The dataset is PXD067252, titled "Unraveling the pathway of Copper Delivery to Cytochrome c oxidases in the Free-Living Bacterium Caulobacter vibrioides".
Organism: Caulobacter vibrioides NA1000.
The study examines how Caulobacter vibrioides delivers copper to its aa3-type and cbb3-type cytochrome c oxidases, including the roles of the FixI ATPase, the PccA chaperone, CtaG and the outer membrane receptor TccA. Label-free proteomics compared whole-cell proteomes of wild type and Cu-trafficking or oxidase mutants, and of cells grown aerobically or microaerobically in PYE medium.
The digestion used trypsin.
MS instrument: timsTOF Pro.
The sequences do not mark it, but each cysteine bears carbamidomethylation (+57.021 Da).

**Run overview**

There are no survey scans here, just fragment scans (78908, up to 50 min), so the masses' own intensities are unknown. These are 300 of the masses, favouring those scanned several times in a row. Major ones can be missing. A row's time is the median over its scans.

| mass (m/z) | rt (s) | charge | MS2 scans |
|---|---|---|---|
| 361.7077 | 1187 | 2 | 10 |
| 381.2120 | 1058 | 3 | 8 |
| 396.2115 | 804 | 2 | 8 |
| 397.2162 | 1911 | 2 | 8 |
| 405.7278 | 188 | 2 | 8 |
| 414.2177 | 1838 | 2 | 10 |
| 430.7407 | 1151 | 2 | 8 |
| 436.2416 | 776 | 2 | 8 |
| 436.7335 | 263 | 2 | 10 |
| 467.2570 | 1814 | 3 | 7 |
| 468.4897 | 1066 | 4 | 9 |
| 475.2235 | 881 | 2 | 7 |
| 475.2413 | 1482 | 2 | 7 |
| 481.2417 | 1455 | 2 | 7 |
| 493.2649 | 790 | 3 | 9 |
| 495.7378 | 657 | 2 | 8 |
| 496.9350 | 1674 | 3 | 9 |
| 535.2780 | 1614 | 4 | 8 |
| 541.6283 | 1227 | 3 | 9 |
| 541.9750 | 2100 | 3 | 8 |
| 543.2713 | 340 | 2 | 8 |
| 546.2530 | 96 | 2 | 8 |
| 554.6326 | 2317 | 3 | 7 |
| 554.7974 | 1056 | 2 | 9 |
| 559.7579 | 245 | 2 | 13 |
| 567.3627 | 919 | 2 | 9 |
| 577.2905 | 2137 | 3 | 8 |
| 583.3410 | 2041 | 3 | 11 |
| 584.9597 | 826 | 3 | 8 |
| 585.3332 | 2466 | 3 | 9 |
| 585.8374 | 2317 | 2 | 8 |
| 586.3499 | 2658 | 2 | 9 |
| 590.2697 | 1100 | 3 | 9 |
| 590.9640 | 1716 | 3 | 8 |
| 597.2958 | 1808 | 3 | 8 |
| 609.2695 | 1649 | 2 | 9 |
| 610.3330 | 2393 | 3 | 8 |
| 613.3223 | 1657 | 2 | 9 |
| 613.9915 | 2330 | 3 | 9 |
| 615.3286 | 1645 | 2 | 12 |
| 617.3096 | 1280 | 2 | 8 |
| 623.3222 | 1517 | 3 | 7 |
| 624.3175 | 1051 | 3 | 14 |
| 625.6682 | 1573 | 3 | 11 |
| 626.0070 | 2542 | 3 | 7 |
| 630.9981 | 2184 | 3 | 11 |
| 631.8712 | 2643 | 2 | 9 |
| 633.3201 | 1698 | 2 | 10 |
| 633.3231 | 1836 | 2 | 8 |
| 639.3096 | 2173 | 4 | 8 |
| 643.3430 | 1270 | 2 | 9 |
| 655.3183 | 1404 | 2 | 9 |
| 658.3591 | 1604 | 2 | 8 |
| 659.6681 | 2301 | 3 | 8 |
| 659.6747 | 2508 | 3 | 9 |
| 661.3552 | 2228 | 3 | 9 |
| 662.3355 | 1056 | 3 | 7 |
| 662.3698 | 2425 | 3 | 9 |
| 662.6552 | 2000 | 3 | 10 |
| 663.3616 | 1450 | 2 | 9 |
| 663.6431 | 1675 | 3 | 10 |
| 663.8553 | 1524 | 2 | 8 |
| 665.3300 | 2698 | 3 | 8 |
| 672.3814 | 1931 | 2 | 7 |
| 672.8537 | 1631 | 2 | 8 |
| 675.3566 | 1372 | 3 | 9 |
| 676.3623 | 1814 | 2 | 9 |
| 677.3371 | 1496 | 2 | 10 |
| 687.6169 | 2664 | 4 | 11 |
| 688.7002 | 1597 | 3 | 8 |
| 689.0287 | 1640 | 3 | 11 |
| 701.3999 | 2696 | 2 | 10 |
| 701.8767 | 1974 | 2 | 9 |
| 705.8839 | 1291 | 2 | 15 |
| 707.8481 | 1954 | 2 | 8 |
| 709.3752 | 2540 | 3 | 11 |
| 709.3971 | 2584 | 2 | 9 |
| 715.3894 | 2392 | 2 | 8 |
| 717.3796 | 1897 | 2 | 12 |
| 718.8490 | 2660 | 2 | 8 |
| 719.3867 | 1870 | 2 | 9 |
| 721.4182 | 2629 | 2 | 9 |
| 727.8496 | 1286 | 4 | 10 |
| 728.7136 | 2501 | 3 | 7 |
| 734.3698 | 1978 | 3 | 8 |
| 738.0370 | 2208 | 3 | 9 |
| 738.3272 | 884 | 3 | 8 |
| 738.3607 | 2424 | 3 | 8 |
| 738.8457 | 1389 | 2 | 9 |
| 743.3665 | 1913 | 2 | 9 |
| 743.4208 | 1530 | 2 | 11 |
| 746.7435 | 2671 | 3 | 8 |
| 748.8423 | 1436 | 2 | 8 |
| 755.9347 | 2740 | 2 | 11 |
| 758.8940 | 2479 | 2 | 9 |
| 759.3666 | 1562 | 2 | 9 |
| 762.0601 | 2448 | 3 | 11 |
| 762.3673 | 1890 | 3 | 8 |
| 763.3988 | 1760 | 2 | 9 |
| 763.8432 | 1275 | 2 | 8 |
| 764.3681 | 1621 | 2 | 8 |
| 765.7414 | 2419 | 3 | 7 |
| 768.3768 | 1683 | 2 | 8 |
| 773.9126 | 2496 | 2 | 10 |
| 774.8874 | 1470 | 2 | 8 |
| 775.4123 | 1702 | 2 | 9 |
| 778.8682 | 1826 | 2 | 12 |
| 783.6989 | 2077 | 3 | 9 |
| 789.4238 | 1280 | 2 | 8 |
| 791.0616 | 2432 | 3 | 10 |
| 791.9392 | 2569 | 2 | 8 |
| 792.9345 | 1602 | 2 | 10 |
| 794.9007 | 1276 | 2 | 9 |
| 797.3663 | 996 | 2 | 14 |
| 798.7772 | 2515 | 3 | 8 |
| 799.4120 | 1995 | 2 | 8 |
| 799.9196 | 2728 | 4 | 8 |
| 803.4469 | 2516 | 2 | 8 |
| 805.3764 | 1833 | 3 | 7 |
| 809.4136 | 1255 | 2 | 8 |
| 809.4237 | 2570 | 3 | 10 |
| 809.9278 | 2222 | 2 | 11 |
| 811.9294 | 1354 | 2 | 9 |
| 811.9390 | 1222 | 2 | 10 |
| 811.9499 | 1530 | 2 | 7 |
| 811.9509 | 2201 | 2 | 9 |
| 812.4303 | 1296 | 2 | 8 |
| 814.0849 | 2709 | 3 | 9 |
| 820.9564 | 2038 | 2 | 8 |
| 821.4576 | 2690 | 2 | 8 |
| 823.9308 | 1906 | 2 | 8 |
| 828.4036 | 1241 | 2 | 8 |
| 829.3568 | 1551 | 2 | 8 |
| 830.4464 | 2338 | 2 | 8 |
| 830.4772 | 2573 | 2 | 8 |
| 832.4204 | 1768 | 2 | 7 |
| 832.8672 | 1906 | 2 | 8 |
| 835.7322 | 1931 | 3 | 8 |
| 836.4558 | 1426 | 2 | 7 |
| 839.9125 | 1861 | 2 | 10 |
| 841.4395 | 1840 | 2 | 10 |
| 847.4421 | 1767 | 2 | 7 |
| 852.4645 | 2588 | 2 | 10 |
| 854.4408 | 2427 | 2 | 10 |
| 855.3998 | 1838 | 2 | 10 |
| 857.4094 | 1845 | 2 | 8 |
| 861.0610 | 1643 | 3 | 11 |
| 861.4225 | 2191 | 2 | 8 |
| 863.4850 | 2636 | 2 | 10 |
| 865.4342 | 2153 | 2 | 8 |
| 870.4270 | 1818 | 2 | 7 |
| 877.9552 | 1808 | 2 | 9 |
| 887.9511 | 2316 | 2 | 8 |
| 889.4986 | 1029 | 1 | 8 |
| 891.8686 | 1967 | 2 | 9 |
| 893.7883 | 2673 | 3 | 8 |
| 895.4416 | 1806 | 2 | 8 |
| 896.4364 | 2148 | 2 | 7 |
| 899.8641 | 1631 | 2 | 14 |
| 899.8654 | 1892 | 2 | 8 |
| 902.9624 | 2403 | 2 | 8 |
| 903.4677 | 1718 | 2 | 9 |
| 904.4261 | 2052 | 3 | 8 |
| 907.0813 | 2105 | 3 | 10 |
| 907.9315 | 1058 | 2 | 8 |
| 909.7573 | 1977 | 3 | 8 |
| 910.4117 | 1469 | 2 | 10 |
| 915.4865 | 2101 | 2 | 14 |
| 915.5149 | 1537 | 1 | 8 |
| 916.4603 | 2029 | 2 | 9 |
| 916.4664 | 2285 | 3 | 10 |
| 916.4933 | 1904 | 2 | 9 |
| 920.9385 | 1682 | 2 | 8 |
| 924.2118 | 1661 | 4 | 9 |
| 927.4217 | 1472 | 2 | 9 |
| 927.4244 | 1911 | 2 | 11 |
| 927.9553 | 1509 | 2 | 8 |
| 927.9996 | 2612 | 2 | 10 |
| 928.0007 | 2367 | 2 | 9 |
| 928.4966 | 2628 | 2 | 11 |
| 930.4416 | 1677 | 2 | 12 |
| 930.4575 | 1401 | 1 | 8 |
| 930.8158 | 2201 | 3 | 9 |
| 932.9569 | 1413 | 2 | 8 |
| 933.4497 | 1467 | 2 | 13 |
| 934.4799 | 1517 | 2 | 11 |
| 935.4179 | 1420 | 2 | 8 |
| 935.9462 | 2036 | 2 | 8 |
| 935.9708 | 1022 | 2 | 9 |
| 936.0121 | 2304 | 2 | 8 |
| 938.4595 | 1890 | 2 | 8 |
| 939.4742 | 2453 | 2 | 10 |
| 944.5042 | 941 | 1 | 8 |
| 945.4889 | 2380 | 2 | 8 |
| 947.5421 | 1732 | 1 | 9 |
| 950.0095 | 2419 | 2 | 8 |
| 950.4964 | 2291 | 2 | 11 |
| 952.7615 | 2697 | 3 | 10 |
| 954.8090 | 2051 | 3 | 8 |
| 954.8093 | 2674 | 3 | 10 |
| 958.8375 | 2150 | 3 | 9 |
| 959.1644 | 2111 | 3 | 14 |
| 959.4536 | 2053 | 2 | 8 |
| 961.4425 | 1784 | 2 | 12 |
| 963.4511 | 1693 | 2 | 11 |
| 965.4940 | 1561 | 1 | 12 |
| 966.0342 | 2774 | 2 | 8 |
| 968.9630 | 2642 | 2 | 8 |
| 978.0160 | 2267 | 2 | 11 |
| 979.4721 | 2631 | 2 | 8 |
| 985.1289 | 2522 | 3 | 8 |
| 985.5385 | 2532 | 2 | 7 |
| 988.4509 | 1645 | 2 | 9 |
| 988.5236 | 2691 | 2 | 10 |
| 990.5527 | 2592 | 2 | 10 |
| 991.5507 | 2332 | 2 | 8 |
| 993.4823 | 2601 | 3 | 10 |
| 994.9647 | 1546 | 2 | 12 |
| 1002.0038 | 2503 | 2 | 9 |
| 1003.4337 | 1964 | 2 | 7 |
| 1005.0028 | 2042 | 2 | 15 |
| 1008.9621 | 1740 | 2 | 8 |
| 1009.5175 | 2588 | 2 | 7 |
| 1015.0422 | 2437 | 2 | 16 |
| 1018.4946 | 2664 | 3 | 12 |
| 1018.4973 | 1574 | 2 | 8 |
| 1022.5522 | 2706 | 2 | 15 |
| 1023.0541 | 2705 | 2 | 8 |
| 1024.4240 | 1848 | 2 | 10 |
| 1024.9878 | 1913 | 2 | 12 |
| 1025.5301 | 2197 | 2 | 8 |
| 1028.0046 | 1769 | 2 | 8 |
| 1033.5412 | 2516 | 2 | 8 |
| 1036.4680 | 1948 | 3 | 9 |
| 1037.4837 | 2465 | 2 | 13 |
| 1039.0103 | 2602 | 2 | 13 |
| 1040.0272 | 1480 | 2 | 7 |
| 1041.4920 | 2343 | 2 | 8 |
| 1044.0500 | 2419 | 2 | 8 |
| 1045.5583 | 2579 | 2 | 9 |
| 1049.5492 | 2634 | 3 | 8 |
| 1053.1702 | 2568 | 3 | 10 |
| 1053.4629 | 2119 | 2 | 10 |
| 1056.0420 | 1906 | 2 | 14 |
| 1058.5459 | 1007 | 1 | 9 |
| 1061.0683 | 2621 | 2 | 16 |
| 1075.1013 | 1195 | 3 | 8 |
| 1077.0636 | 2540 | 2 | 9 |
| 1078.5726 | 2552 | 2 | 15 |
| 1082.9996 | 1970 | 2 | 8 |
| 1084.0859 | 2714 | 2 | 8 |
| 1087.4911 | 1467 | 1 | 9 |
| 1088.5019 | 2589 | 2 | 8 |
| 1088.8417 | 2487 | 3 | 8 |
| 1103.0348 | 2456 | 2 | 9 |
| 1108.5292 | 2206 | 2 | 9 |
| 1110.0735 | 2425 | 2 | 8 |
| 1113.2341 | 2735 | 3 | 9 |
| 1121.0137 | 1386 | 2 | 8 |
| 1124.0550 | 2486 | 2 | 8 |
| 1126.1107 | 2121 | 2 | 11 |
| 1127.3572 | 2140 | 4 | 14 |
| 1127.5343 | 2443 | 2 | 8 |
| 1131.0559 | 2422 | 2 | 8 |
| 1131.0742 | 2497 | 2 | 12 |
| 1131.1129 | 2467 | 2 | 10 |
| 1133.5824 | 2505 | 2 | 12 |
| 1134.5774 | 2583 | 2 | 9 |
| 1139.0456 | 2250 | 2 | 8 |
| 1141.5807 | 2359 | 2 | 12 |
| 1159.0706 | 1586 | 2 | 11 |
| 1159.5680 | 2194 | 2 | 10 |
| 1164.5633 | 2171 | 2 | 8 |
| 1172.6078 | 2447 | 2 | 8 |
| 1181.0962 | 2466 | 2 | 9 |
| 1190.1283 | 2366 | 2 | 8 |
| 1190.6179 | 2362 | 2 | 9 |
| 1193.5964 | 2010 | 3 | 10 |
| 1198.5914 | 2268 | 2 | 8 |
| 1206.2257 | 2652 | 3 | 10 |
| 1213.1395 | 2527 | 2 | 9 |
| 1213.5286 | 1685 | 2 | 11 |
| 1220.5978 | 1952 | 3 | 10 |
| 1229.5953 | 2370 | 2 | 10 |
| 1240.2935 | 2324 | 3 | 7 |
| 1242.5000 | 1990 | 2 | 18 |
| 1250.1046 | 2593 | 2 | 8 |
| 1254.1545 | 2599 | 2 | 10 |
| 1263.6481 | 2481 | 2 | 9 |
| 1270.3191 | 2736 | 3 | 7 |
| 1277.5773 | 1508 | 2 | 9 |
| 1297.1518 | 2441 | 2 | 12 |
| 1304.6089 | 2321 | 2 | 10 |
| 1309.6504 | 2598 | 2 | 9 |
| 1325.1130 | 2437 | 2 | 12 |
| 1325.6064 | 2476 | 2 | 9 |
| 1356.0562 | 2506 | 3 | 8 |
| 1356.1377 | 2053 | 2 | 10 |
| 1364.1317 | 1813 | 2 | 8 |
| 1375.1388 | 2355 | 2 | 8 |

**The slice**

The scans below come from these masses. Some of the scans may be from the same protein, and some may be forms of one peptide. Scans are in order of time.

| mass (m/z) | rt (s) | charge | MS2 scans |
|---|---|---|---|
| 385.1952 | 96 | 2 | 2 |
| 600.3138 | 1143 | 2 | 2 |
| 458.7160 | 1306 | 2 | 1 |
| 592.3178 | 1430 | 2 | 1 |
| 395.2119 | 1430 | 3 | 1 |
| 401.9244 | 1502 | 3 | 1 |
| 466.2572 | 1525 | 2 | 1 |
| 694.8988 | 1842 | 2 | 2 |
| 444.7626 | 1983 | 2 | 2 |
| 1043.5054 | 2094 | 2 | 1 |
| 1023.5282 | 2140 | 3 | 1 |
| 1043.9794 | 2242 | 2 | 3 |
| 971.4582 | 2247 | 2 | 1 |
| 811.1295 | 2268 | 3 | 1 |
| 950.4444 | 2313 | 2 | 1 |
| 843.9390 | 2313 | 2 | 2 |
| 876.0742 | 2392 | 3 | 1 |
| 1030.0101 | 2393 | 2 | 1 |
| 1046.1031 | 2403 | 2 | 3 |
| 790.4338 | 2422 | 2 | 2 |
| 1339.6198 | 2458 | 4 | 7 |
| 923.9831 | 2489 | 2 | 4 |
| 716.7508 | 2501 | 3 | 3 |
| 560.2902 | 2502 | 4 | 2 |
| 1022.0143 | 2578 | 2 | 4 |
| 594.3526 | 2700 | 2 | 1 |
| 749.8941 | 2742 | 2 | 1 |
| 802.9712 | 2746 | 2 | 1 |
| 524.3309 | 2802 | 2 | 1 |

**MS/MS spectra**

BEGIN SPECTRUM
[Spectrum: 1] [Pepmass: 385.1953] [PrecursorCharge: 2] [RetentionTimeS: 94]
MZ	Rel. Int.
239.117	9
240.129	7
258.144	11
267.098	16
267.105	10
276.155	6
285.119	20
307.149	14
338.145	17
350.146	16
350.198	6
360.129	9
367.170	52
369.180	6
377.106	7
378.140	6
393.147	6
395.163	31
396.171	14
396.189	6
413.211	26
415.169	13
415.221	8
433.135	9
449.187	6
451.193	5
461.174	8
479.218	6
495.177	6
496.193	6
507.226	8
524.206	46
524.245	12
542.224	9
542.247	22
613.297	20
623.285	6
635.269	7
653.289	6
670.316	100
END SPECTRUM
Peak annotations: 258.144: y2-H2O; 276.155: y2; 307.149: y5²⁺; 338.145: int(AEH); 396.189: y3-NH3; 413.211: y3; 524.245: y4-H2O; 542.247: y4; 613.297: y5; 623.285: b6; 653.289: y6-NH3; 670.316: y6
Sequences that fit:
  VGAEHEK (almost certain, 99%)
Source protein: Glutamate--cysteine ligase (CCNA_03527, A0A0H3CDJ0)

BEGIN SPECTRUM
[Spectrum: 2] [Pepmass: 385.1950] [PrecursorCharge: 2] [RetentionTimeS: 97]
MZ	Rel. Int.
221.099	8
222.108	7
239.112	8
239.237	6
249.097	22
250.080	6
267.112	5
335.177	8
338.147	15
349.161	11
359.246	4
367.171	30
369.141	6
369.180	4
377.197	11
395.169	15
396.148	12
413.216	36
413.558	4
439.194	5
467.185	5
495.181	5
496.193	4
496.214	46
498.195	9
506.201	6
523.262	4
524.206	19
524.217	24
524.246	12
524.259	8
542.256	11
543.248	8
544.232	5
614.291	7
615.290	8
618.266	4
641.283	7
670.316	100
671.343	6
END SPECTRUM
The same precursor as scan 1 and at about the same time. The peaks in common include scan 1's y3, y4 and y6.
Peak annotations: 338.147: int(AEH); 395.169: int(GAEH); 413.216: y3; 467.185: int(AEHE); 524.246: y4-H2O; 542.256: y4; 670.316: y6
Sequences that fit:
  VGAEHEK (highly likely, 85%)
Source protein: Glutamate--cysteine ligase (CCNA_03527, A0A0H3CDJ0)

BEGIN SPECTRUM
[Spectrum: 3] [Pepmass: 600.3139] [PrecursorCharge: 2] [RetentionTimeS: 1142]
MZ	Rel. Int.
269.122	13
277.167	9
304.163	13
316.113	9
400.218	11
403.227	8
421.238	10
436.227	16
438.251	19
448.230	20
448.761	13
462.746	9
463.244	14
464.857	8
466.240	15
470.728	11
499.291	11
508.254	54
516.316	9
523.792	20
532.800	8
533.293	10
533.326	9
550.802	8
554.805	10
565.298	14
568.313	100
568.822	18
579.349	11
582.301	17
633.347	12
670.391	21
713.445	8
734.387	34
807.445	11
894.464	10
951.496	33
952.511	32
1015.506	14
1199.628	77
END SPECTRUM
Peak annotations: 304.163: y2; 400.218: y3-NH3; 436.227: y7²⁺; 448.230: b5-H2O; 466.240: b5; 499.291: y4-NH3; 508.254: y9²⁺; 516.316: y4; 568.313: p-CH4SO²⁺; 670.391: y6-CH4SO; 734.387: y6; 807.445: y7-CH4SO; 1015.506: y9; 1199.628: p
Sequences that fit:
  ALGSHAM[Oxidation]VIER (almost certain, 99%)
Source protein: Phenylpropionate dioxygenase ferredoxin reductase subunit (CCNA_03640, A0A0H3CFH7)

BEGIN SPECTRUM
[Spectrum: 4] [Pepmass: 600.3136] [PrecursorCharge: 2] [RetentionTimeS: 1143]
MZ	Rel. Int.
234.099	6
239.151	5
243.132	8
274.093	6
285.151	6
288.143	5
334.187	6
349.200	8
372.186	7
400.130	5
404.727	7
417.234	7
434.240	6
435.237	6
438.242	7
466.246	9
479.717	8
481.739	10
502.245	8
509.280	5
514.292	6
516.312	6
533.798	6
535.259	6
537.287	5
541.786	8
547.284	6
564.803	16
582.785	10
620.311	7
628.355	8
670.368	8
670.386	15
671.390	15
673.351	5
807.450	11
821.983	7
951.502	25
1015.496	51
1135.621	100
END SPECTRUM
Same precursor as scan 3 and at about the same time. The peaks in common include that scan's b5, y4 and y9.
Peak annotations: 466.246: b5; 516.312: y4; 537.287: b6; 564.803: y10²⁺; 1015.496: y9
Sequences that fit:
  ALGSHAM[Oxidation]VIER (almost certain, 99%)
Source protein: Phenylpropionate dioxygenase ferredoxin reductase subunit (CCNA_03640, A0A0H3CFH7)

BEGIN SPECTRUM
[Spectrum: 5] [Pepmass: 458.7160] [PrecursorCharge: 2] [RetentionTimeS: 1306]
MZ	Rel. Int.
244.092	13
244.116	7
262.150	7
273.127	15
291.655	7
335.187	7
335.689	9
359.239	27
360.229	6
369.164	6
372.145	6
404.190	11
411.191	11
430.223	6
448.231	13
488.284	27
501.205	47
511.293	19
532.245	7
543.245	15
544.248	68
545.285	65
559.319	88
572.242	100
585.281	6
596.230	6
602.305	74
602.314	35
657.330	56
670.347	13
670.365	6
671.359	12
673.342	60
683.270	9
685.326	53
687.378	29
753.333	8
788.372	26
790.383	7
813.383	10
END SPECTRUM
Peak annotations: 244.092: b3; 262.150: y2; 372.145: b5; 430.223: y3-H2O; 448.231: y3; 545.285: y4; 585.281: y5-NH3; 602.305: y5; 673.342: y6; 788.372: y7
Sequences that fit:
  GADAGPWSR (almost certain, 99%)
Source protein: Glutamate--cysteine ligase (CCNA_03527, A0A0H3CDJ0)
Apparently also in the isolation window: GGDRDAIQAEAIR (3+), giving 359.239: y3; 488.284: y4; 501.205: b5; 559.319: y5; 572.242: b6; 685.326: b7; 687.378: y6; 813.383: b8

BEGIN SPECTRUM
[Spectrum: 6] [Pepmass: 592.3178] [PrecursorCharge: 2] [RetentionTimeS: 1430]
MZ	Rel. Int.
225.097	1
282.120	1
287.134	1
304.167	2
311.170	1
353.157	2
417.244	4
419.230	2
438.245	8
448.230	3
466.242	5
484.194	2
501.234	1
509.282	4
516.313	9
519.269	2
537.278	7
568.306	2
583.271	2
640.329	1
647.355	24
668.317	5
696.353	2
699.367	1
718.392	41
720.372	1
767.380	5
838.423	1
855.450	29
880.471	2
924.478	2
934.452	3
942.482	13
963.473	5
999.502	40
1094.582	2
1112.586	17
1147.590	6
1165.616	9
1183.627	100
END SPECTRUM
Compared with scan 4, this peptide measures about 15.99 Da lighter. Shared peaks include that scan's b5, b6 and y4. Shifted by that mass: scan 4's y9 to 999.502.
Peak annotations: 225.097: int(SH); 282.120: int(GSH); 287.134: y2-NH3; 311.170: b4-H2O; 353.157: int(GSHA); 417.244: y3; 438.245: a5; 448.230: b5-H2O; 466.242: b5; 509.282: a6; 516.313: y4; 519.269: b6-H2O; 537.278: b6; 647.355: y5; 668.317: b7; 718.392: y6; 767.380: b8; 838.423: y7-NH3; 855.450: y7; 880.471: b9; 924.478: y8-H2O; 942.482: y8; 999.502: y9; 1094.582: y10-H2O; 1112.586: y10; 1183.627: p
Sequences that fit:
  ALGSHAMVIER (almost certain, 99%)
Source protein: Phenylpropionate dioxygenase ferredoxin reductase subunit (CCNA_03640, A0A0H3CFH7)

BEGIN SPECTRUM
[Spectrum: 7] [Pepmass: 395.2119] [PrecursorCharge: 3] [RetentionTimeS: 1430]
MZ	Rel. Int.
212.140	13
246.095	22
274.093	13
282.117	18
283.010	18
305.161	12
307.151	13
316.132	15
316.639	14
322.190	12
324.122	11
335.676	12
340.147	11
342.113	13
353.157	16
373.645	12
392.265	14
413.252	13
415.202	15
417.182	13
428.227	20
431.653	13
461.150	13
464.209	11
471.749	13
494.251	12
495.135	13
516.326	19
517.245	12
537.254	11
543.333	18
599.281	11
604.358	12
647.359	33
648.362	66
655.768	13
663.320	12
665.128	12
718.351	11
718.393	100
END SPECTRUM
Peak annotations: 353.157: int(GSHA); 428.227: y7²⁺; 471.749: y8²⁺; 647.359: y5; 718.393: y6
Sequences that fit:
  ALGSHAMVIER (highly likely, 90%)
Source protein: Phenylpropionate dioxygenase ferredoxin reductase subunit (CCNA_03640, A0A0H3CFH7)

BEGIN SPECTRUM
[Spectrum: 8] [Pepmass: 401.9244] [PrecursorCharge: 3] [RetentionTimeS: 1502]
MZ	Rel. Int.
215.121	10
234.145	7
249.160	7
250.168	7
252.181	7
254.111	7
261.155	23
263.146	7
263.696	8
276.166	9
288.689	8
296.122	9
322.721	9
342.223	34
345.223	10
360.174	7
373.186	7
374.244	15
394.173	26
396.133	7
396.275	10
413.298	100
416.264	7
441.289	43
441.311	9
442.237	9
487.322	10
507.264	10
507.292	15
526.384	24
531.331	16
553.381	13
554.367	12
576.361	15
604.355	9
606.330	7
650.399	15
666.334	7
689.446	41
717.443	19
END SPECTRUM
Peak annotations: 261.155: y2; 342.223: b3; 374.244: y3; 413.298: a4; 441.289: b4; 487.322: y4; 526.384: a5; 554.367: b5; 650.399: y5; 689.446: a6; 717.443: b6
Sequences that fit:
  RKGVIYIINK (almost certain, 99%)
Source protein: Large ribosomal subunit protein bL36 (rpmJ, B8H4S1)

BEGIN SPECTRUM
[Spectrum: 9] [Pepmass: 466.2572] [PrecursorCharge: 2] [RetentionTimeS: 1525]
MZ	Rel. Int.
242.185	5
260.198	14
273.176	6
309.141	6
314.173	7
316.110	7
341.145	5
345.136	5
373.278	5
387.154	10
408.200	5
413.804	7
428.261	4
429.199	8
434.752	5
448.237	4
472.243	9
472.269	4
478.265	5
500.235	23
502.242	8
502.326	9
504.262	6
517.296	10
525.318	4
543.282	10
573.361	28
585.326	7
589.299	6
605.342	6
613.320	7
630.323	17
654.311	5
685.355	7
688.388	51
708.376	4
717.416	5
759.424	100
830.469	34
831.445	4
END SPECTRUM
Peak annotations: 242.185: y2-H2O; 260.198: y2; 314.173: int(AEL); 341.145: b4-H2O; 373.278: y3; 387.154: int(ADAE); 429.199: int(DAEL); 502.326: y4; 573.361: y5; 654.311: b7-H2O; 688.388: y6; 759.424: y7; 830.469: y8
Sequences that fit:
  TAADAELLK (almost certain, 99%)
Source protein: Phenylpropionate dioxygenase ferredoxin reductase subunit (CCNA_03640, A0A0H3CFH7)

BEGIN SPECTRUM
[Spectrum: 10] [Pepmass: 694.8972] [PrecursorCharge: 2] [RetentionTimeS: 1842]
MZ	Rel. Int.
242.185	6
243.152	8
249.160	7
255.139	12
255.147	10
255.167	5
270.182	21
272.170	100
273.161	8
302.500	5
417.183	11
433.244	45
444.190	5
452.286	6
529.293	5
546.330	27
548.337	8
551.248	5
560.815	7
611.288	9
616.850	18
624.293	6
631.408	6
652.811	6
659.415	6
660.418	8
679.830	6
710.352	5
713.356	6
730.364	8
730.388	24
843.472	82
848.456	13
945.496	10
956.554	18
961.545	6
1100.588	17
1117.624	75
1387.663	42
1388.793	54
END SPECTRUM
Peak annotations: 242.185: a3; 255.147: y2-NH3; 270.182: b3; 272.170: y2; 433.244: b4; 546.330: b5; 616.850: y10²⁺; 659.415: b6; 713.356: y6-NH3; 730.388: y6; 843.472: y7; 956.554: y8; 1100.588: b10-NH3; 1117.624: b10; 1388.793: p
Sequences that fit:
  GVIYIINKTDPR (almost certain, 99%)
Source protein: Large ribosomal subunit protein bL36 (rpmJ, B8H4S1)

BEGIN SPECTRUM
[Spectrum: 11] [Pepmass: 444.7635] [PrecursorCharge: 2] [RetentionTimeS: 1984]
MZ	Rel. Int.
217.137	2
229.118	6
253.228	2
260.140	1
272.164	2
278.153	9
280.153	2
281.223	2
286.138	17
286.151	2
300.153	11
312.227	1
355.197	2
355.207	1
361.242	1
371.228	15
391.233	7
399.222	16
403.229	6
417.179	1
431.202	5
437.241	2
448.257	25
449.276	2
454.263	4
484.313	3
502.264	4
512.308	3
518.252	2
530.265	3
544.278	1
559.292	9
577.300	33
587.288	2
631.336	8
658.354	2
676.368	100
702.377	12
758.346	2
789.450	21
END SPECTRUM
Peak annotations: 229.118: int(VE); 260.140: y2-H2O; 278.153: y2; 286.138: int(VEG); 300.153: int(EGL); 312.227: b3; 391.233: y3; 399.222: int(IVEG); 448.257: y4; 559.292: y5-H2O; 577.300: y5; 658.354: y6-H2O; 676.368: y6; 789.450: y7
Sequences that fit:
  VIVEGLMK (almost certain, 99%)
Source protein: Periplasmic multidrug efflux lipoprotein (CCNA_00851, A0A0H3C5Q7)

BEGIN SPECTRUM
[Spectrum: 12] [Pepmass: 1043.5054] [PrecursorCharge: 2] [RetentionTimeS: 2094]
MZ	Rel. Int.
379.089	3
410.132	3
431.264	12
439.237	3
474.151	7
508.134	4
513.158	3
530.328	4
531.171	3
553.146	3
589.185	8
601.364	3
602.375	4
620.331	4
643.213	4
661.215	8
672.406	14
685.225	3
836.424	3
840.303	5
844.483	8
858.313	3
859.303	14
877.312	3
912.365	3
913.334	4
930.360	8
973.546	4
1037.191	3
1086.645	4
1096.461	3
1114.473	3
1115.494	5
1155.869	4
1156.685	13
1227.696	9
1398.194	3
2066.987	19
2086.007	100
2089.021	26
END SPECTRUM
Peak annotations: 431.264: y4; 474.151: b4; 530.328: y5; 589.185: b5; 601.364: y6; 672.406: y7; 844.483: y9; 859.303: b8; 913.334: b9-NH3; 930.360: b9; 1096.461: b11-H2O; 1114.473: b11; 1156.685: y12; 1227.696: y13; 2086.007: p
Sequences that fit:
  Q[Deamidated]DNDDAQAAALQTAAAVGVQK (more likely than not, 70%)
  QDN[Deamidated]DDAQAAALQTAAAVGVQK (less likely, 25%)
Localization is not certain.
Source protein: Periplasmic multidrug efflux lipoprotein (CCNA_00851, A0A0H3C5Q7)

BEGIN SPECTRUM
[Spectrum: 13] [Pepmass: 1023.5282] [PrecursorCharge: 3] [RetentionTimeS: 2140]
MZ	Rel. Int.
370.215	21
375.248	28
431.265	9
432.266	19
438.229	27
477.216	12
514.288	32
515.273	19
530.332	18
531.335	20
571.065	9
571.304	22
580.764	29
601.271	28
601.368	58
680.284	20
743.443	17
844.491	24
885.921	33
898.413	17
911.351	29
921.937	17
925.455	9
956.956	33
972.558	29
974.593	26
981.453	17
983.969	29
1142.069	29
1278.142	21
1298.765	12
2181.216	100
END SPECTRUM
Peak annotations: 431.265: y4; 514.288: b5; 530.332: y5; 571.304: b6; 601.368: y6; 743.443: y8; 844.491: y9; 885.921: b17²⁺; 956.956: b19²⁺; 972.558: y10; 983.969: b20-NH3²⁺; 1278.142: y26²⁺
Sequences that fit:
  ALVETGAVSRQDNDDAQAAALQTAAAVGVQK (highly likely, 90%)
Source protein: Periplasmic multidrug efflux lipoprotein (CCNA_00851, A0A0H3C5Q7)

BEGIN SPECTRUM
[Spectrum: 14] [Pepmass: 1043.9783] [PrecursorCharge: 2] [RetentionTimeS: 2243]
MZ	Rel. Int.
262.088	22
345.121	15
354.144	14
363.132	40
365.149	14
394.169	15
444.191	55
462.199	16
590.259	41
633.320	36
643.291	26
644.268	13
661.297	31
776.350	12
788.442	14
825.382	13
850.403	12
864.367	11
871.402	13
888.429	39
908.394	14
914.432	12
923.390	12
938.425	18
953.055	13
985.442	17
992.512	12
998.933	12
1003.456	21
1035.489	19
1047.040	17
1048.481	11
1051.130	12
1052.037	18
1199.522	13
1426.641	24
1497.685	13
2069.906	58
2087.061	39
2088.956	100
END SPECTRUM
Peak annotations: 262.088: b2; 345.121: b3-H2O; 363.132: b3; 444.191: b4-H2O; 462.199: b4; 590.259: b5; 643.291: b6-H2O; 644.268: b6-NH3; 661.297: b6; 850.403: y8; 871.402: b8-NH3; 888.429: b8; 985.442: b9-H2O; 1003.456: b9; 1199.522: y11; 1426.641: y13; 1497.685: y14
Sequences that fit:
  TCTVQANLDFSSEADMVAK (highly likely, 90%)
Source protein: Glutamate--cysteine ligase (CCNA_03527, A0A0H3CDJ0)

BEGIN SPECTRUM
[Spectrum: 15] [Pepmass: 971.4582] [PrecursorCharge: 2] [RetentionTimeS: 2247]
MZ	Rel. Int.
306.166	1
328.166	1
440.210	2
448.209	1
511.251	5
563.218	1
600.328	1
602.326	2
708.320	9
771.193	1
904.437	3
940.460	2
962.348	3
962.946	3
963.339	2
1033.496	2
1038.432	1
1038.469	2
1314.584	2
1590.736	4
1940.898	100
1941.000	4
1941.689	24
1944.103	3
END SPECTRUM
Peak annotations: 448.209: y4; 708.320: y6; 904.437: y8; 962.946: p-NH3²⁺; 1033.496: y9; 1038.469: b9; 1314.584: y12; 1590.736: y14
Sequences that fit:
  FGFYLGSHEPVPYEGDK (highly likely, 90%)
Source protein: Glutamate--cysteine ligase (CCNA_03527, A0A0H3CDJ0)

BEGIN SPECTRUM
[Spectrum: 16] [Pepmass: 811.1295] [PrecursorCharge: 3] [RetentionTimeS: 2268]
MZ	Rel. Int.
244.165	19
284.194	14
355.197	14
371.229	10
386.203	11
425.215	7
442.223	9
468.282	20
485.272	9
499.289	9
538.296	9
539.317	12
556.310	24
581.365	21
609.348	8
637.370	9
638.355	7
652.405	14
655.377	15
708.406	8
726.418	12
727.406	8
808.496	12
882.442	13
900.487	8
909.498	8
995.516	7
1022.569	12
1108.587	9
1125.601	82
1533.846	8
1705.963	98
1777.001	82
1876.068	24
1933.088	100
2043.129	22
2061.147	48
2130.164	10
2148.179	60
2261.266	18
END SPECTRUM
Peak annotations: 244.165: y2; 284.194: b3; 355.197: int(VAPS); 371.229: b4; 386.203: int(LSQG); 468.282: int(PSGIL); 499.289: b5; 538.296: b6-H2O; 556.310: b6; 581.365: int(PSGILI); 637.370: b7-H2O; 638.355: b7-NH3; 655.377: b7; 708.406: b8-H2O; 726.418: b8; 900.487: y8; 1022.569: y20-NH3²⁺; 1125.601: y10; 1705.963: y16; 1777.001: y17; 1876.068: y18; 1933.088: y19; 2043.129: y20-H2O; 2061.147: y20; 2130.164: y21-H2O; 2148.179: y21; 2261.266: y22
Sequences that fit:
  AVLSQGVAPSGILIPQTAVNRDPK (highly likely, 90%)
Source protein: Periplasmic multidrug efflux lipoprotein (CCNA_00851, A0A0H3C5Q7)

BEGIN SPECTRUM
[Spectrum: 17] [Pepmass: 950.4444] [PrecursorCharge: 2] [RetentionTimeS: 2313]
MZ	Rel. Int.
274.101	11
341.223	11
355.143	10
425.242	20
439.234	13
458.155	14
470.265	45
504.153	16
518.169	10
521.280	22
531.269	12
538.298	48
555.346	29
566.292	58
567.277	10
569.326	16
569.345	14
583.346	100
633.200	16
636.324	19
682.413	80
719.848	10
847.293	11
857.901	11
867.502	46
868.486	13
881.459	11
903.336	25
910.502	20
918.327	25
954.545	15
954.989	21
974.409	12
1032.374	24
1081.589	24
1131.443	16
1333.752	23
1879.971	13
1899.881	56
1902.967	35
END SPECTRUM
Peak annotations: 470.265: b5; 583.346: b6; 682.413: b7; 867.502: b9; 1081.589: b11; 1899.881: p
Sequences that fit:
  LEGGLIVGQDVDDSGEEAP (highly likely, 90%)
Source protein: NTF2 superfamily protein (CCNA_01267, A0A0H3C7J4)

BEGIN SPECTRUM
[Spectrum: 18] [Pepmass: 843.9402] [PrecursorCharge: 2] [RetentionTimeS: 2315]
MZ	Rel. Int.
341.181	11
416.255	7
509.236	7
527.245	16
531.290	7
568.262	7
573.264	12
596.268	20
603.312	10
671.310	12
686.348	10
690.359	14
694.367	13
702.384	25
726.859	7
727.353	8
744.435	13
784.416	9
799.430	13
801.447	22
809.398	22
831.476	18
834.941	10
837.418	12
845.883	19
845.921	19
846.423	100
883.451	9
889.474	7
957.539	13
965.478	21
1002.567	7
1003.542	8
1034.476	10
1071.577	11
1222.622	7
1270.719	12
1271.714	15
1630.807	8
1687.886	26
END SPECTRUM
Peak annotations: 527.245: b6-H2O; 603.312: y5; 702.384: y6; 784.416: y7-NH3; 801.447: y7; 834.941: p-H2O²⁺; 957.539: y9; 1071.577: y10
Sequences that fit:
  DAGLSTANGVVVDLEAR (highly likely, 90%)
Source protein: Phenylpropionate dioxygenase ferredoxin reductase subunit (CCNA_03640, A0A0H3CFH7)

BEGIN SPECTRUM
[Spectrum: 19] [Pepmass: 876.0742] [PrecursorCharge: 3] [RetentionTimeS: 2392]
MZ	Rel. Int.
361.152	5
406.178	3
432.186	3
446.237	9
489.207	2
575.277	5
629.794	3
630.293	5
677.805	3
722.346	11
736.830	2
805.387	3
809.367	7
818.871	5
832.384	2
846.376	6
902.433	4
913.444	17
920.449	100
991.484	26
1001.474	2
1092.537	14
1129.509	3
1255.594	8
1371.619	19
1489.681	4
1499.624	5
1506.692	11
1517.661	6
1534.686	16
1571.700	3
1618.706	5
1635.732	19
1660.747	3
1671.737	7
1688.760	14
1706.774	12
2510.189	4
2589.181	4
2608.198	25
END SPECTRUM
Peak annotations: 446.237: y4; 575.277: y5; 677.805: b12-NH3²⁺; 722.346: y6; 805.387: y7-H2O; 809.367: b14-H2O²⁺; 902.433: y8-H2O; 913.444: b8; 920.449: y8; 991.484: y9; 1092.537: y10; 1129.509: b10; 1255.594: y11; 1371.619: b12; 1506.692: a13; 1517.661: b13-NH3; 1534.686: b13; 1618.706: b14-NH3; 1635.732: b14; 1688.760: b15-H2O; 1706.774: b15
Sequences that fit:
  DGLFTHLESEQNYTAPTFEGVDR (highly likely, 90%)
Source protein: NTF2 superfamily protein (CCNA_01267, A0A0H3C7J4)

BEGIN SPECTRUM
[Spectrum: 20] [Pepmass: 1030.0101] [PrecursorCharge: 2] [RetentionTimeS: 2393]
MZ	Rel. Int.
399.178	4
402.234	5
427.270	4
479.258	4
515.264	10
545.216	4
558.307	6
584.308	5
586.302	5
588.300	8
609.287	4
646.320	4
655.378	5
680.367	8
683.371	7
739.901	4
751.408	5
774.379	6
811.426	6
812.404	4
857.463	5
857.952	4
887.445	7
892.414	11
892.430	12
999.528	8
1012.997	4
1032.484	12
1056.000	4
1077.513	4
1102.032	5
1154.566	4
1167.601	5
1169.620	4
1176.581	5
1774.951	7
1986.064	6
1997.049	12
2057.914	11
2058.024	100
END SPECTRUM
Peak annotations: 584.308: b6; 655.378: a7; 683.371: b7; 812.404: b8; 887.445: y17²⁺; 892.430: y8; 1077.513: y10; 1167.601: b12; 1176.581: y11
Sequences that fit:
  GDLVQAVEAVNAPPEFM[Oxidation]AGK (highly likely, 90%)
Source protein: Phenylpropionate dioxygenase ferredoxin reductase subunit (CCNA_03640, A0A0H3CFH7)

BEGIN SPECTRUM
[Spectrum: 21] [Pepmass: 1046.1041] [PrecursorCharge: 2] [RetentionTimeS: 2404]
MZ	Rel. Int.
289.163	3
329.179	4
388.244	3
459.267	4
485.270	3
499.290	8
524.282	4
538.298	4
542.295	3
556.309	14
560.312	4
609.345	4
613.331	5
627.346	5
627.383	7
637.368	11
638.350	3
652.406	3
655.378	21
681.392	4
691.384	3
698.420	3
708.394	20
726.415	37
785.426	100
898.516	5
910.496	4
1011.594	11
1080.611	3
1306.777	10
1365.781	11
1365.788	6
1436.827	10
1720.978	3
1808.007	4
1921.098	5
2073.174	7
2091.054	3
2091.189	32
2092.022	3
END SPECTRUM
Relative to scan 16, this peptide measures about 340.17 Da lighter. Shared peaks include scan 16's b5, b6, b7 and b8. Moved by the same mass: scan 16's y8 to 560.312 (y5 here), y10 to 785.426 (y7 here), y16 to 1365.788 (y13 here), y17 to 1436.827 (y14 here), y20 to 1720.978 (y17 here).
Peak annotations: 289.163: y2; 459.267: y4; 499.290: b5; 538.298: b6-H2O; 556.309: b6; 560.312: y5; 627.383: a7; 637.368: b7-H2O; 638.350: b7-NH3; 655.378: b7; 698.420: a8; 726.415: b8; 785.426: y7; 898.516: y8; 910.496: b10; 1011.594: y9; 1080.611: b12; 1306.777: b14; 1365.788: y13; 1436.827: y14; 1720.978: y17; 1808.007: y18; 1921.098: y19; 2091.189: p
Sequences that fit:
  AVLSQGVAPSGILIPQTAVNR (almost certain, 99%)
Source protein: Periplasmic multidrug efflux lipoprotein (CCNA_00851, A0A0H3C5Q7)

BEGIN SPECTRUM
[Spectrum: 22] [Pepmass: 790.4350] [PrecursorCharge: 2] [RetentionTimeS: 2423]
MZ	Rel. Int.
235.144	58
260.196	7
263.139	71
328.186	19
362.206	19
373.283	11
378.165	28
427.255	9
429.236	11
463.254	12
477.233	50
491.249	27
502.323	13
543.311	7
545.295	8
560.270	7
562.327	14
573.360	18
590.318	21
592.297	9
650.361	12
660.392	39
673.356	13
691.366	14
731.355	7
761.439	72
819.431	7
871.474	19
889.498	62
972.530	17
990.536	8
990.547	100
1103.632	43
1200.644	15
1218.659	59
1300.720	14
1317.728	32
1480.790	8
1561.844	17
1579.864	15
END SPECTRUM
Peak annotations: 235.144: a2; 260.196: y2; 263.139: b2; 328.186: int(VDL); 362.206: b3; 373.283: y3; 378.165: int(YVD); 427.255: int(AELL); 429.236: int(VDLT); 477.233: b4; 491.249: int(YVDL); 502.323: y4; 543.311: y10-H2O²⁺; 562.327: a5; 573.360: y5; 590.318: b5; 650.361: y12-H2O²⁺; 660.392: y6; 673.356: b6-H2O; 691.366: b6; 761.439: y7; 819.431: b7; 889.498: y8; 972.530: y9-H2O; 990.547: y9; 1103.632: y10; 1200.644: y11-H2O; 1218.659: y11; 1317.728: y12; 1480.790: y13; 1579.864: p
Sequences that fit:
  VYVDLTQTSAELLK (almost certain, 99%)
Source protein: Periplasmic multidrug efflux lipoprotein (CCNA_00851, A0A0H3C5Q7)

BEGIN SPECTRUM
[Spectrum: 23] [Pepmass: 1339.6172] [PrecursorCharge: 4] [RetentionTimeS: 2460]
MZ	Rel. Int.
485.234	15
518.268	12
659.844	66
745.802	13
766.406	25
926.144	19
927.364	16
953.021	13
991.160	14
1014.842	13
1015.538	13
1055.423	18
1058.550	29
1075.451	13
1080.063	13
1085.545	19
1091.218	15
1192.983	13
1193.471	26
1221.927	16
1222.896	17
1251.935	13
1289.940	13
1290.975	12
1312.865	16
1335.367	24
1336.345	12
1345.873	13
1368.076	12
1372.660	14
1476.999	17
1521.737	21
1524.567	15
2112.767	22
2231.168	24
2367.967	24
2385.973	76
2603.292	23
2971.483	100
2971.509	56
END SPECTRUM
Peak annotations: none made
Sequences that fit: no peptide assigned

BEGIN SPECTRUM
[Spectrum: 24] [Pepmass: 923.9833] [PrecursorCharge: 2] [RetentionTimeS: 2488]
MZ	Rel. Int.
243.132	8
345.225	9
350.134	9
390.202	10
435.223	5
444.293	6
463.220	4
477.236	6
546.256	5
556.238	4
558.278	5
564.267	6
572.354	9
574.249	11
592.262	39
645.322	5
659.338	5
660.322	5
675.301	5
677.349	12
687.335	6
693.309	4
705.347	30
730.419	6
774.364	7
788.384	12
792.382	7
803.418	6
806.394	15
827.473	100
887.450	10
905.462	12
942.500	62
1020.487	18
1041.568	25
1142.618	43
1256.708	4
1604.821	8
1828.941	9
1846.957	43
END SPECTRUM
Peak annotations: 243.132: b2; 345.225: y3; 350.134: int(FSD); 390.202: b3; 444.293: y4; 463.220: int(FSDI); 477.236: b4; 564.267: a5; 572.354: y6; 574.249: b5-H2O; 592.262: b5; 677.349: y14-NH3²⁺; 687.335: b6-H2O; 705.347: b6; 730.419: y8; 788.384: b7-H2O; 806.394: b7; 827.473: y9; 887.450: b8-H2O; 905.462: b8; 942.500: y10; 1020.487: b9; 1041.568: y11; 1142.618: y12; 1604.821: y16; 1846.957: p
Sequences that fit:
  LEFSDITVDPGTGAVGLR (almost certain, 99%)
Source protein: Periplasmic multidrug efflux lipoprotein (CCNA_00851, A0A0H3C5Q7)

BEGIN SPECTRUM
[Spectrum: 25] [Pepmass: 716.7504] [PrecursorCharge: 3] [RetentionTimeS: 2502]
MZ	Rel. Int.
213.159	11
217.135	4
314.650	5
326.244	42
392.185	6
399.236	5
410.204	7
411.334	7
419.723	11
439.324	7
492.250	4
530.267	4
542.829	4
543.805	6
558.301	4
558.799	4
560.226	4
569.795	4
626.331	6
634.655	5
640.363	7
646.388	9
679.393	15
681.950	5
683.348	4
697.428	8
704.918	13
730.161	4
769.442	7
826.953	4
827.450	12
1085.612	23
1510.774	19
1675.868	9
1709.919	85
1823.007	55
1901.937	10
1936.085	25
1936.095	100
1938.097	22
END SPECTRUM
Peak annotations: 213.159: b2; 326.244: b3; 411.334: a4; 439.324: b4; 697.428: y6; 704.918: y12²⁺; 769.442: y13²⁺; 826.953: y14²⁺; 1085.612: y9; 1709.919: y15; 1823.007: y16; 1936.085: y17
Sequences that fit:
  IVLIGDEPLLPYQRPPLSK (highly likely, 90%)
Source protein: Phenylpropionate dioxygenase ferredoxin reductase subunit (CCNA_03640, A0A0H3CFH7)

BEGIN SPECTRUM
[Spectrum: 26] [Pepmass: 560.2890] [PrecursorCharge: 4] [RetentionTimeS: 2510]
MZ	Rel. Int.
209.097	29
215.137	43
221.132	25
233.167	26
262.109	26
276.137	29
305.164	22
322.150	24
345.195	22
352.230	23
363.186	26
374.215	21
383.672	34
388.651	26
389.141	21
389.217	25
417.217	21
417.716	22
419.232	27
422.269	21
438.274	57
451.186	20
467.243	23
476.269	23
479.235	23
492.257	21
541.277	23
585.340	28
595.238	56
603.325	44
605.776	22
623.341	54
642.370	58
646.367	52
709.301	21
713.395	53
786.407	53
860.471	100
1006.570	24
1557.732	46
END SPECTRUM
Peak annotations: none made
Sequences that fit: no reliable match

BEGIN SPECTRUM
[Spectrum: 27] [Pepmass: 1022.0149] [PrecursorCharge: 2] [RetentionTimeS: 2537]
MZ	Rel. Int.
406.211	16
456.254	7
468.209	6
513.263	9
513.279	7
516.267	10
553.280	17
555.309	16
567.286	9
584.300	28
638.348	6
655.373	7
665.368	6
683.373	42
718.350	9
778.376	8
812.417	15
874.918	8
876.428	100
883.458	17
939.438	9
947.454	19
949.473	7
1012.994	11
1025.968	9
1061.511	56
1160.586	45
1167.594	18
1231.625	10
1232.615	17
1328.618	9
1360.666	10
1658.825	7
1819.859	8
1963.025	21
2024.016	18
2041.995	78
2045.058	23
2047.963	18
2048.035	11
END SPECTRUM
Against scan 20, the neutral mass is about 15.99 Da lighter. The peaks in common include scan 20's b6, b7, b8 and b12. Moved by the same mass: scan 20's y8 to 876.428, y10 to 1061.511, y11 to 1160.586.
Peak annotations: 406.211: y4; 513.263: b5; 553.280: y5; 567.286: b6-NH3; 584.300: b6; 665.368: b7-H2O; 683.373: b7; 812.417: b8; 876.428: y8; 883.458: b9; 947.454: y9; 1012.994: p-H2O²⁺; 1061.511: y10; 1160.586: y11; 1167.594: b12; 1231.625: y12; 1360.666: y13; 1658.825: y16
Sequences that fit:
  GDLVQAVEAVNAPPEFMAGK (almost certain, 99%)
Source protein: Phenylpropionate dioxygenase ferredoxin reductase subunit (CCNA_03640, A0A0H3CFH7)

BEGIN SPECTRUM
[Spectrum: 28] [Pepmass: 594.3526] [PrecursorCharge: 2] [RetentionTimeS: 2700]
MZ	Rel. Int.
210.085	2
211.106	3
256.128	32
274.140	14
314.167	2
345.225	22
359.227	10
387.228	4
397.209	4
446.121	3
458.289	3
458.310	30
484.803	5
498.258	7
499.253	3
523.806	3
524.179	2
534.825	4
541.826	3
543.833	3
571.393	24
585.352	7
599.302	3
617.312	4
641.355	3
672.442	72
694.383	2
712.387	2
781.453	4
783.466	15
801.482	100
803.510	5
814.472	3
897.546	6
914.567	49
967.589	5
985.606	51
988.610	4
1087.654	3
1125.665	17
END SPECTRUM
Peak annotations: 256.128: b3-H2O; 274.140: b3; 345.225: y3; 359.227: a4; 387.228: b4; 458.310: y4; 498.258: b5-H2O; 534.825: y10-H2O²⁺; 543.833: y10²⁺; 571.393: y5; 585.352: p-H2O²⁺; 599.302: b6-H2O; 617.312: b6; 672.442: y6; 712.387: b7-H2O; 783.466: y7-H2O; 801.482: y7; 897.546: y8-NH3; 914.567: y8; 967.589: y9-H2O; 985.606: y9
Sequences that fit:
  TTAIETLLGLR (almost certain, 99%)
Source protein: ABC transporter, ATP-binding protein cydC (cydC, A0A0H3C4M4)

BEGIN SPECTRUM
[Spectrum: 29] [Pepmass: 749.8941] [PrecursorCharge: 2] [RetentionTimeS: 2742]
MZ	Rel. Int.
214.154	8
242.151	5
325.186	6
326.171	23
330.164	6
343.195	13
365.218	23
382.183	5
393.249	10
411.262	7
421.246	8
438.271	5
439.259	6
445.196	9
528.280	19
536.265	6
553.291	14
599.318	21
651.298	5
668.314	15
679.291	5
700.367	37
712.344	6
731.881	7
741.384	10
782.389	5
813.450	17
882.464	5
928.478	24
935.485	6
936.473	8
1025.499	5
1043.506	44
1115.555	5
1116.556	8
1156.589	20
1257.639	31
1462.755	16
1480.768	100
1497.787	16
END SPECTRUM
Peak annotations: 214.154: a2; 242.151: b2; 325.186: b3-H2O; 326.171: b3-NH3; 330.164: int(TLD); 343.195: b3; 365.218: y3; 438.271: b4-H2O; 439.259: b4-NH3; 445.196: int(TLDD); 528.280: y4; 599.318: y5; 700.367: y6; 741.384: p-NH3²⁺; 782.389: b7-NH3; 813.450: y7; 882.464: b8-H2O; 928.478: y8; 1025.499: y9-H2O; 1043.506: y9; 1116.556: b10-H2O; 1156.589: y10; 1257.639: y11
Sequences that fit:
  QLTLDDLTAYFAK (almost certain, 99%)
Source protein: Glutamate--cysteine ligase (CCNA_03527, A0A0H3CDJ0)

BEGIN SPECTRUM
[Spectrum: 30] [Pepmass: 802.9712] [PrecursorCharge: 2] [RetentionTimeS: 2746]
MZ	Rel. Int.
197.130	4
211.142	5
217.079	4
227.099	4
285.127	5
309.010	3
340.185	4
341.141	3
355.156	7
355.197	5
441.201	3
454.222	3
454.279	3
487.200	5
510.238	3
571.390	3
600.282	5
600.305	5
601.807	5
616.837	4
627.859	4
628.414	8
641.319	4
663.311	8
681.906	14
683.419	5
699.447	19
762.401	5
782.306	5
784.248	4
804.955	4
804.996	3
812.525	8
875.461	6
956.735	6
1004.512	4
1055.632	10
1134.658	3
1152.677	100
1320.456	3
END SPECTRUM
Peak annotations: 211.142: int(LP); 340.185: b3; 571.390: y5; 628.414: y6; 681.906: y14²⁺; 699.447: y7; 812.525: y8; 1055.632: y11; 1134.658: y12-H2O; 1152.677: y12
Sequences that fit:
  ELPIPGADLAGVLALR (almost certain, 99%)
Source protein: Phenylpropionate dioxygenase ferredoxin reductase subunit (CCNA_03640, A0A0H3CFH7)

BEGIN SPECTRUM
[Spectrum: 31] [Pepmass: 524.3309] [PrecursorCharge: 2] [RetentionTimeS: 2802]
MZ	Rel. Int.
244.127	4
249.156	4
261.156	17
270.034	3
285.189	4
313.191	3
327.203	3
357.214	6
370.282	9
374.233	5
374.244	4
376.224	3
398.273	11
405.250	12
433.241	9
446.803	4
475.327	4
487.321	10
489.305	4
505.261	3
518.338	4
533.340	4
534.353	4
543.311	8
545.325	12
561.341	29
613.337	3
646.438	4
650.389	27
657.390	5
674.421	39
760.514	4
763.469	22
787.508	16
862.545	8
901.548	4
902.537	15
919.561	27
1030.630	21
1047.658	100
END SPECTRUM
Against scan 8, the neutral mass is about 156.10 Da lighter. Recurring here: scan 8's y2, y3, y4 and y5. Shifted by that mass: that scan's b4 to 285.189 (b3 here), b5 to 398.273 (b4 here), b6 to 561.341 (b5 here).
Peak annotations: 244.127: y2-NH3; 261.156: y2; 285.189: b3; 357.214: y3-NH3; 370.282: a4; 374.244: y3; 376.224: int(VIY); 398.273: b4; 433.241: int(GVIY); 487.321: y4; 489.305: int(VIYI); 561.341: b5; 650.389: y5; 657.390: b6-NH3; 674.421: b6; 763.469: y6; 787.508: b7; 862.545: y7; 901.548: b8; 902.537: y8-NH3; 919.561: y8; 1047.658: p
Sequences that fit:
  KGVIYIINK (almost certain, 99%)
Source protein: Large ribosomal subunit protein bL36 (rpmJ, B8H4S1)

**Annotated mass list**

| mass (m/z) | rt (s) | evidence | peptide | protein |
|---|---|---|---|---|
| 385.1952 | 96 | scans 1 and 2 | VGAEHEK | Glutamate--cysteine ligase (A0A0H3CDJ0) |
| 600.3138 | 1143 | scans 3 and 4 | ALGSHAM[Oxidation]VIER | Phenylpropionate dioxygenase ferredoxin reductase subunit (A0A0H3CFH7) |
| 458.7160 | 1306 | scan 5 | GADAGPWSR | Glutamate--cysteine ligase (A0A0H3CDJ0) |
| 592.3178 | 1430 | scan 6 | ALGSHAMVIER | Phenylpropionate dioxygenase ferredoxin reductase subunit (A0A0H3CFH7) |
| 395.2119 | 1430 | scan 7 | ALGSHAMVIER | Phenylpropionate dioxygenase ferredoxin reductase subunit (A0A0H3CFH7) |
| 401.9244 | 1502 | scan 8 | RKGVIYIINK | rpmJ |
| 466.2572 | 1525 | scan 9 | TAADAELLK | Phenylpropionate dioxygenase ferredoxin reductase subunit (A0A0H3CFH7) |
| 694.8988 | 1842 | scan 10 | GVIYIINKTDPR | rpmJ |
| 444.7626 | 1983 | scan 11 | VIVEGLMK | Periplasmic multidrug efflux lipoprotein (A0A0H3C5Q7) |
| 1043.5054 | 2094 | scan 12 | Q[Deamidated]DNDDAQAAALQTAAAVGVQK (site uncertain) | Periplasmic multidrug efflux lipoprotein (A0A0H3C5Q7) |
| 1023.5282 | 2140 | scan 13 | ALVETGAVSRQDNDDAQAAALQTAAAVGVQK | Periplasmic multidrug efflux lipoprotein (A0A0H3C5Q7) |
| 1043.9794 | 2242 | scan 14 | TCTVQANLDFSSEADMVAK | Glutamate--cysteine ligase (A0A0H3CDJ0) |
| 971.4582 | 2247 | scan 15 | FGFYLGSHEPVPYEGDK | Glutamate--cysteine ligase (A0A0H3CDJ0) |
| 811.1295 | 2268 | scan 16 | AVLSQGVAPSGILIPQTAVNRDPK | Periplasmic multidrug efflux lipoprotein (A0A0H3C5Q7) |
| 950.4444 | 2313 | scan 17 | LEGGLIVGQDVDDSGEEAP | NTF2 superfamily protein (A0A0H3C7J4) |
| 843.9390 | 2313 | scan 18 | DAGLSTANGVVVDLEAR | Phenylpropionate dioxygenase ferredoxin reductase subunit (A0A0H3CFH7) |
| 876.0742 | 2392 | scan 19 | DGLFTHLESEQNYTAPTFEGVDR | NTF2 superfamily protein (A0A0H3C7J4) |
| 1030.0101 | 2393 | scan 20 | GDLVQAVEAVNAPPEFM[Oxidation]AGK | Phenylpropionate dioxygenase ferredoxin reductase subunit (A0A0H3CFH7) |
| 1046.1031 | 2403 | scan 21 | AVLSQGVAPSGILIPQTAVNR | Periplasmic multidrug efflux lipoprotein (A0A0H3C5Q7) |
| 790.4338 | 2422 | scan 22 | VYVDLTQTSAELLK | Periplasmic multidrug efflux lipoprotein (A0A0H3C5Q7) |
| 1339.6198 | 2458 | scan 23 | unknown | - |
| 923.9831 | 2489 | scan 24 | LEFSDITVDPGTGAVGLR | Periplasmic multidrug efflux lipoprotein (A0A0H3C5Q7) |
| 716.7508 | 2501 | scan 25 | IVLIGDEPLLPYQRPPLSK | Phenylpropionate dioxygenase ferredoxin reductase subunit (A0A0H3CFH7) |
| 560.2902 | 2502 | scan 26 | unknown | - |
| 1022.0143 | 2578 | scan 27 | GDLVQAVEAVNAPPEFMAGK | Phenylpropionate dioxygenase ferredoxin reductase subunit (A0A0H3CFH7) |
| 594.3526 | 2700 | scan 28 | TTAIETLLGLR | cydC |
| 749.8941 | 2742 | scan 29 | QLTLDDLTAYFAK | Glutamate--cysteine ligase (A0A0H3CDJ0) |
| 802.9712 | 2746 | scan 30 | ELPIPGADLAGVLALR | Phenylpropionate dioxygenase ferredoxin reductase subunit (A0A0H3CFH7) |
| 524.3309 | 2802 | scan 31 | KGVIYIINK | rpmJ |

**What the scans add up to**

- Scans 1, 2, 5, 14, 15 and 29: 5 peptides of Glutamate--cysteine ligase (CCNA_03527, A0A0H3CDJ0). These scans cover residues 11-23, 33-56, 175-193 and 321-329 of its 453 residues.
- Scans 3, 4, 6, 7, 9, 18, 20, 25, 27 and 30: 6 peptides of Phenylpropionate dioxygenase ferredoxin reductase subunit (CCNA_03640, A0A0H3CFH7). These scans cover residues 36-54, 120-144, 171-181, 256-272 and 367-386 of its 412 residues.
- Scans 8, 10 and 31: 3 peptides of Large ribosomal subunit protein bL36 (rpmJ, B8H4S1). These scans cover residues 22-35 of its 41 residues.
- Scans 11, 12, 13, 16, 21, 22 and 24: 7 peptides of Periplasmic multidrug efflux lipoprotein (CCNA_00851, A0A0H3C5Q7). These scans cover residues 133-163, 214-227, 261-278, 296-319 and 359-366 of its 388 residues.
- Scans 17 and 19: 2 peptides of NTF2 superfamily protein (CCNA_01267, A0A0H3C7J4). These scans cover residues 108-130 and 227-245 of its 245 residues.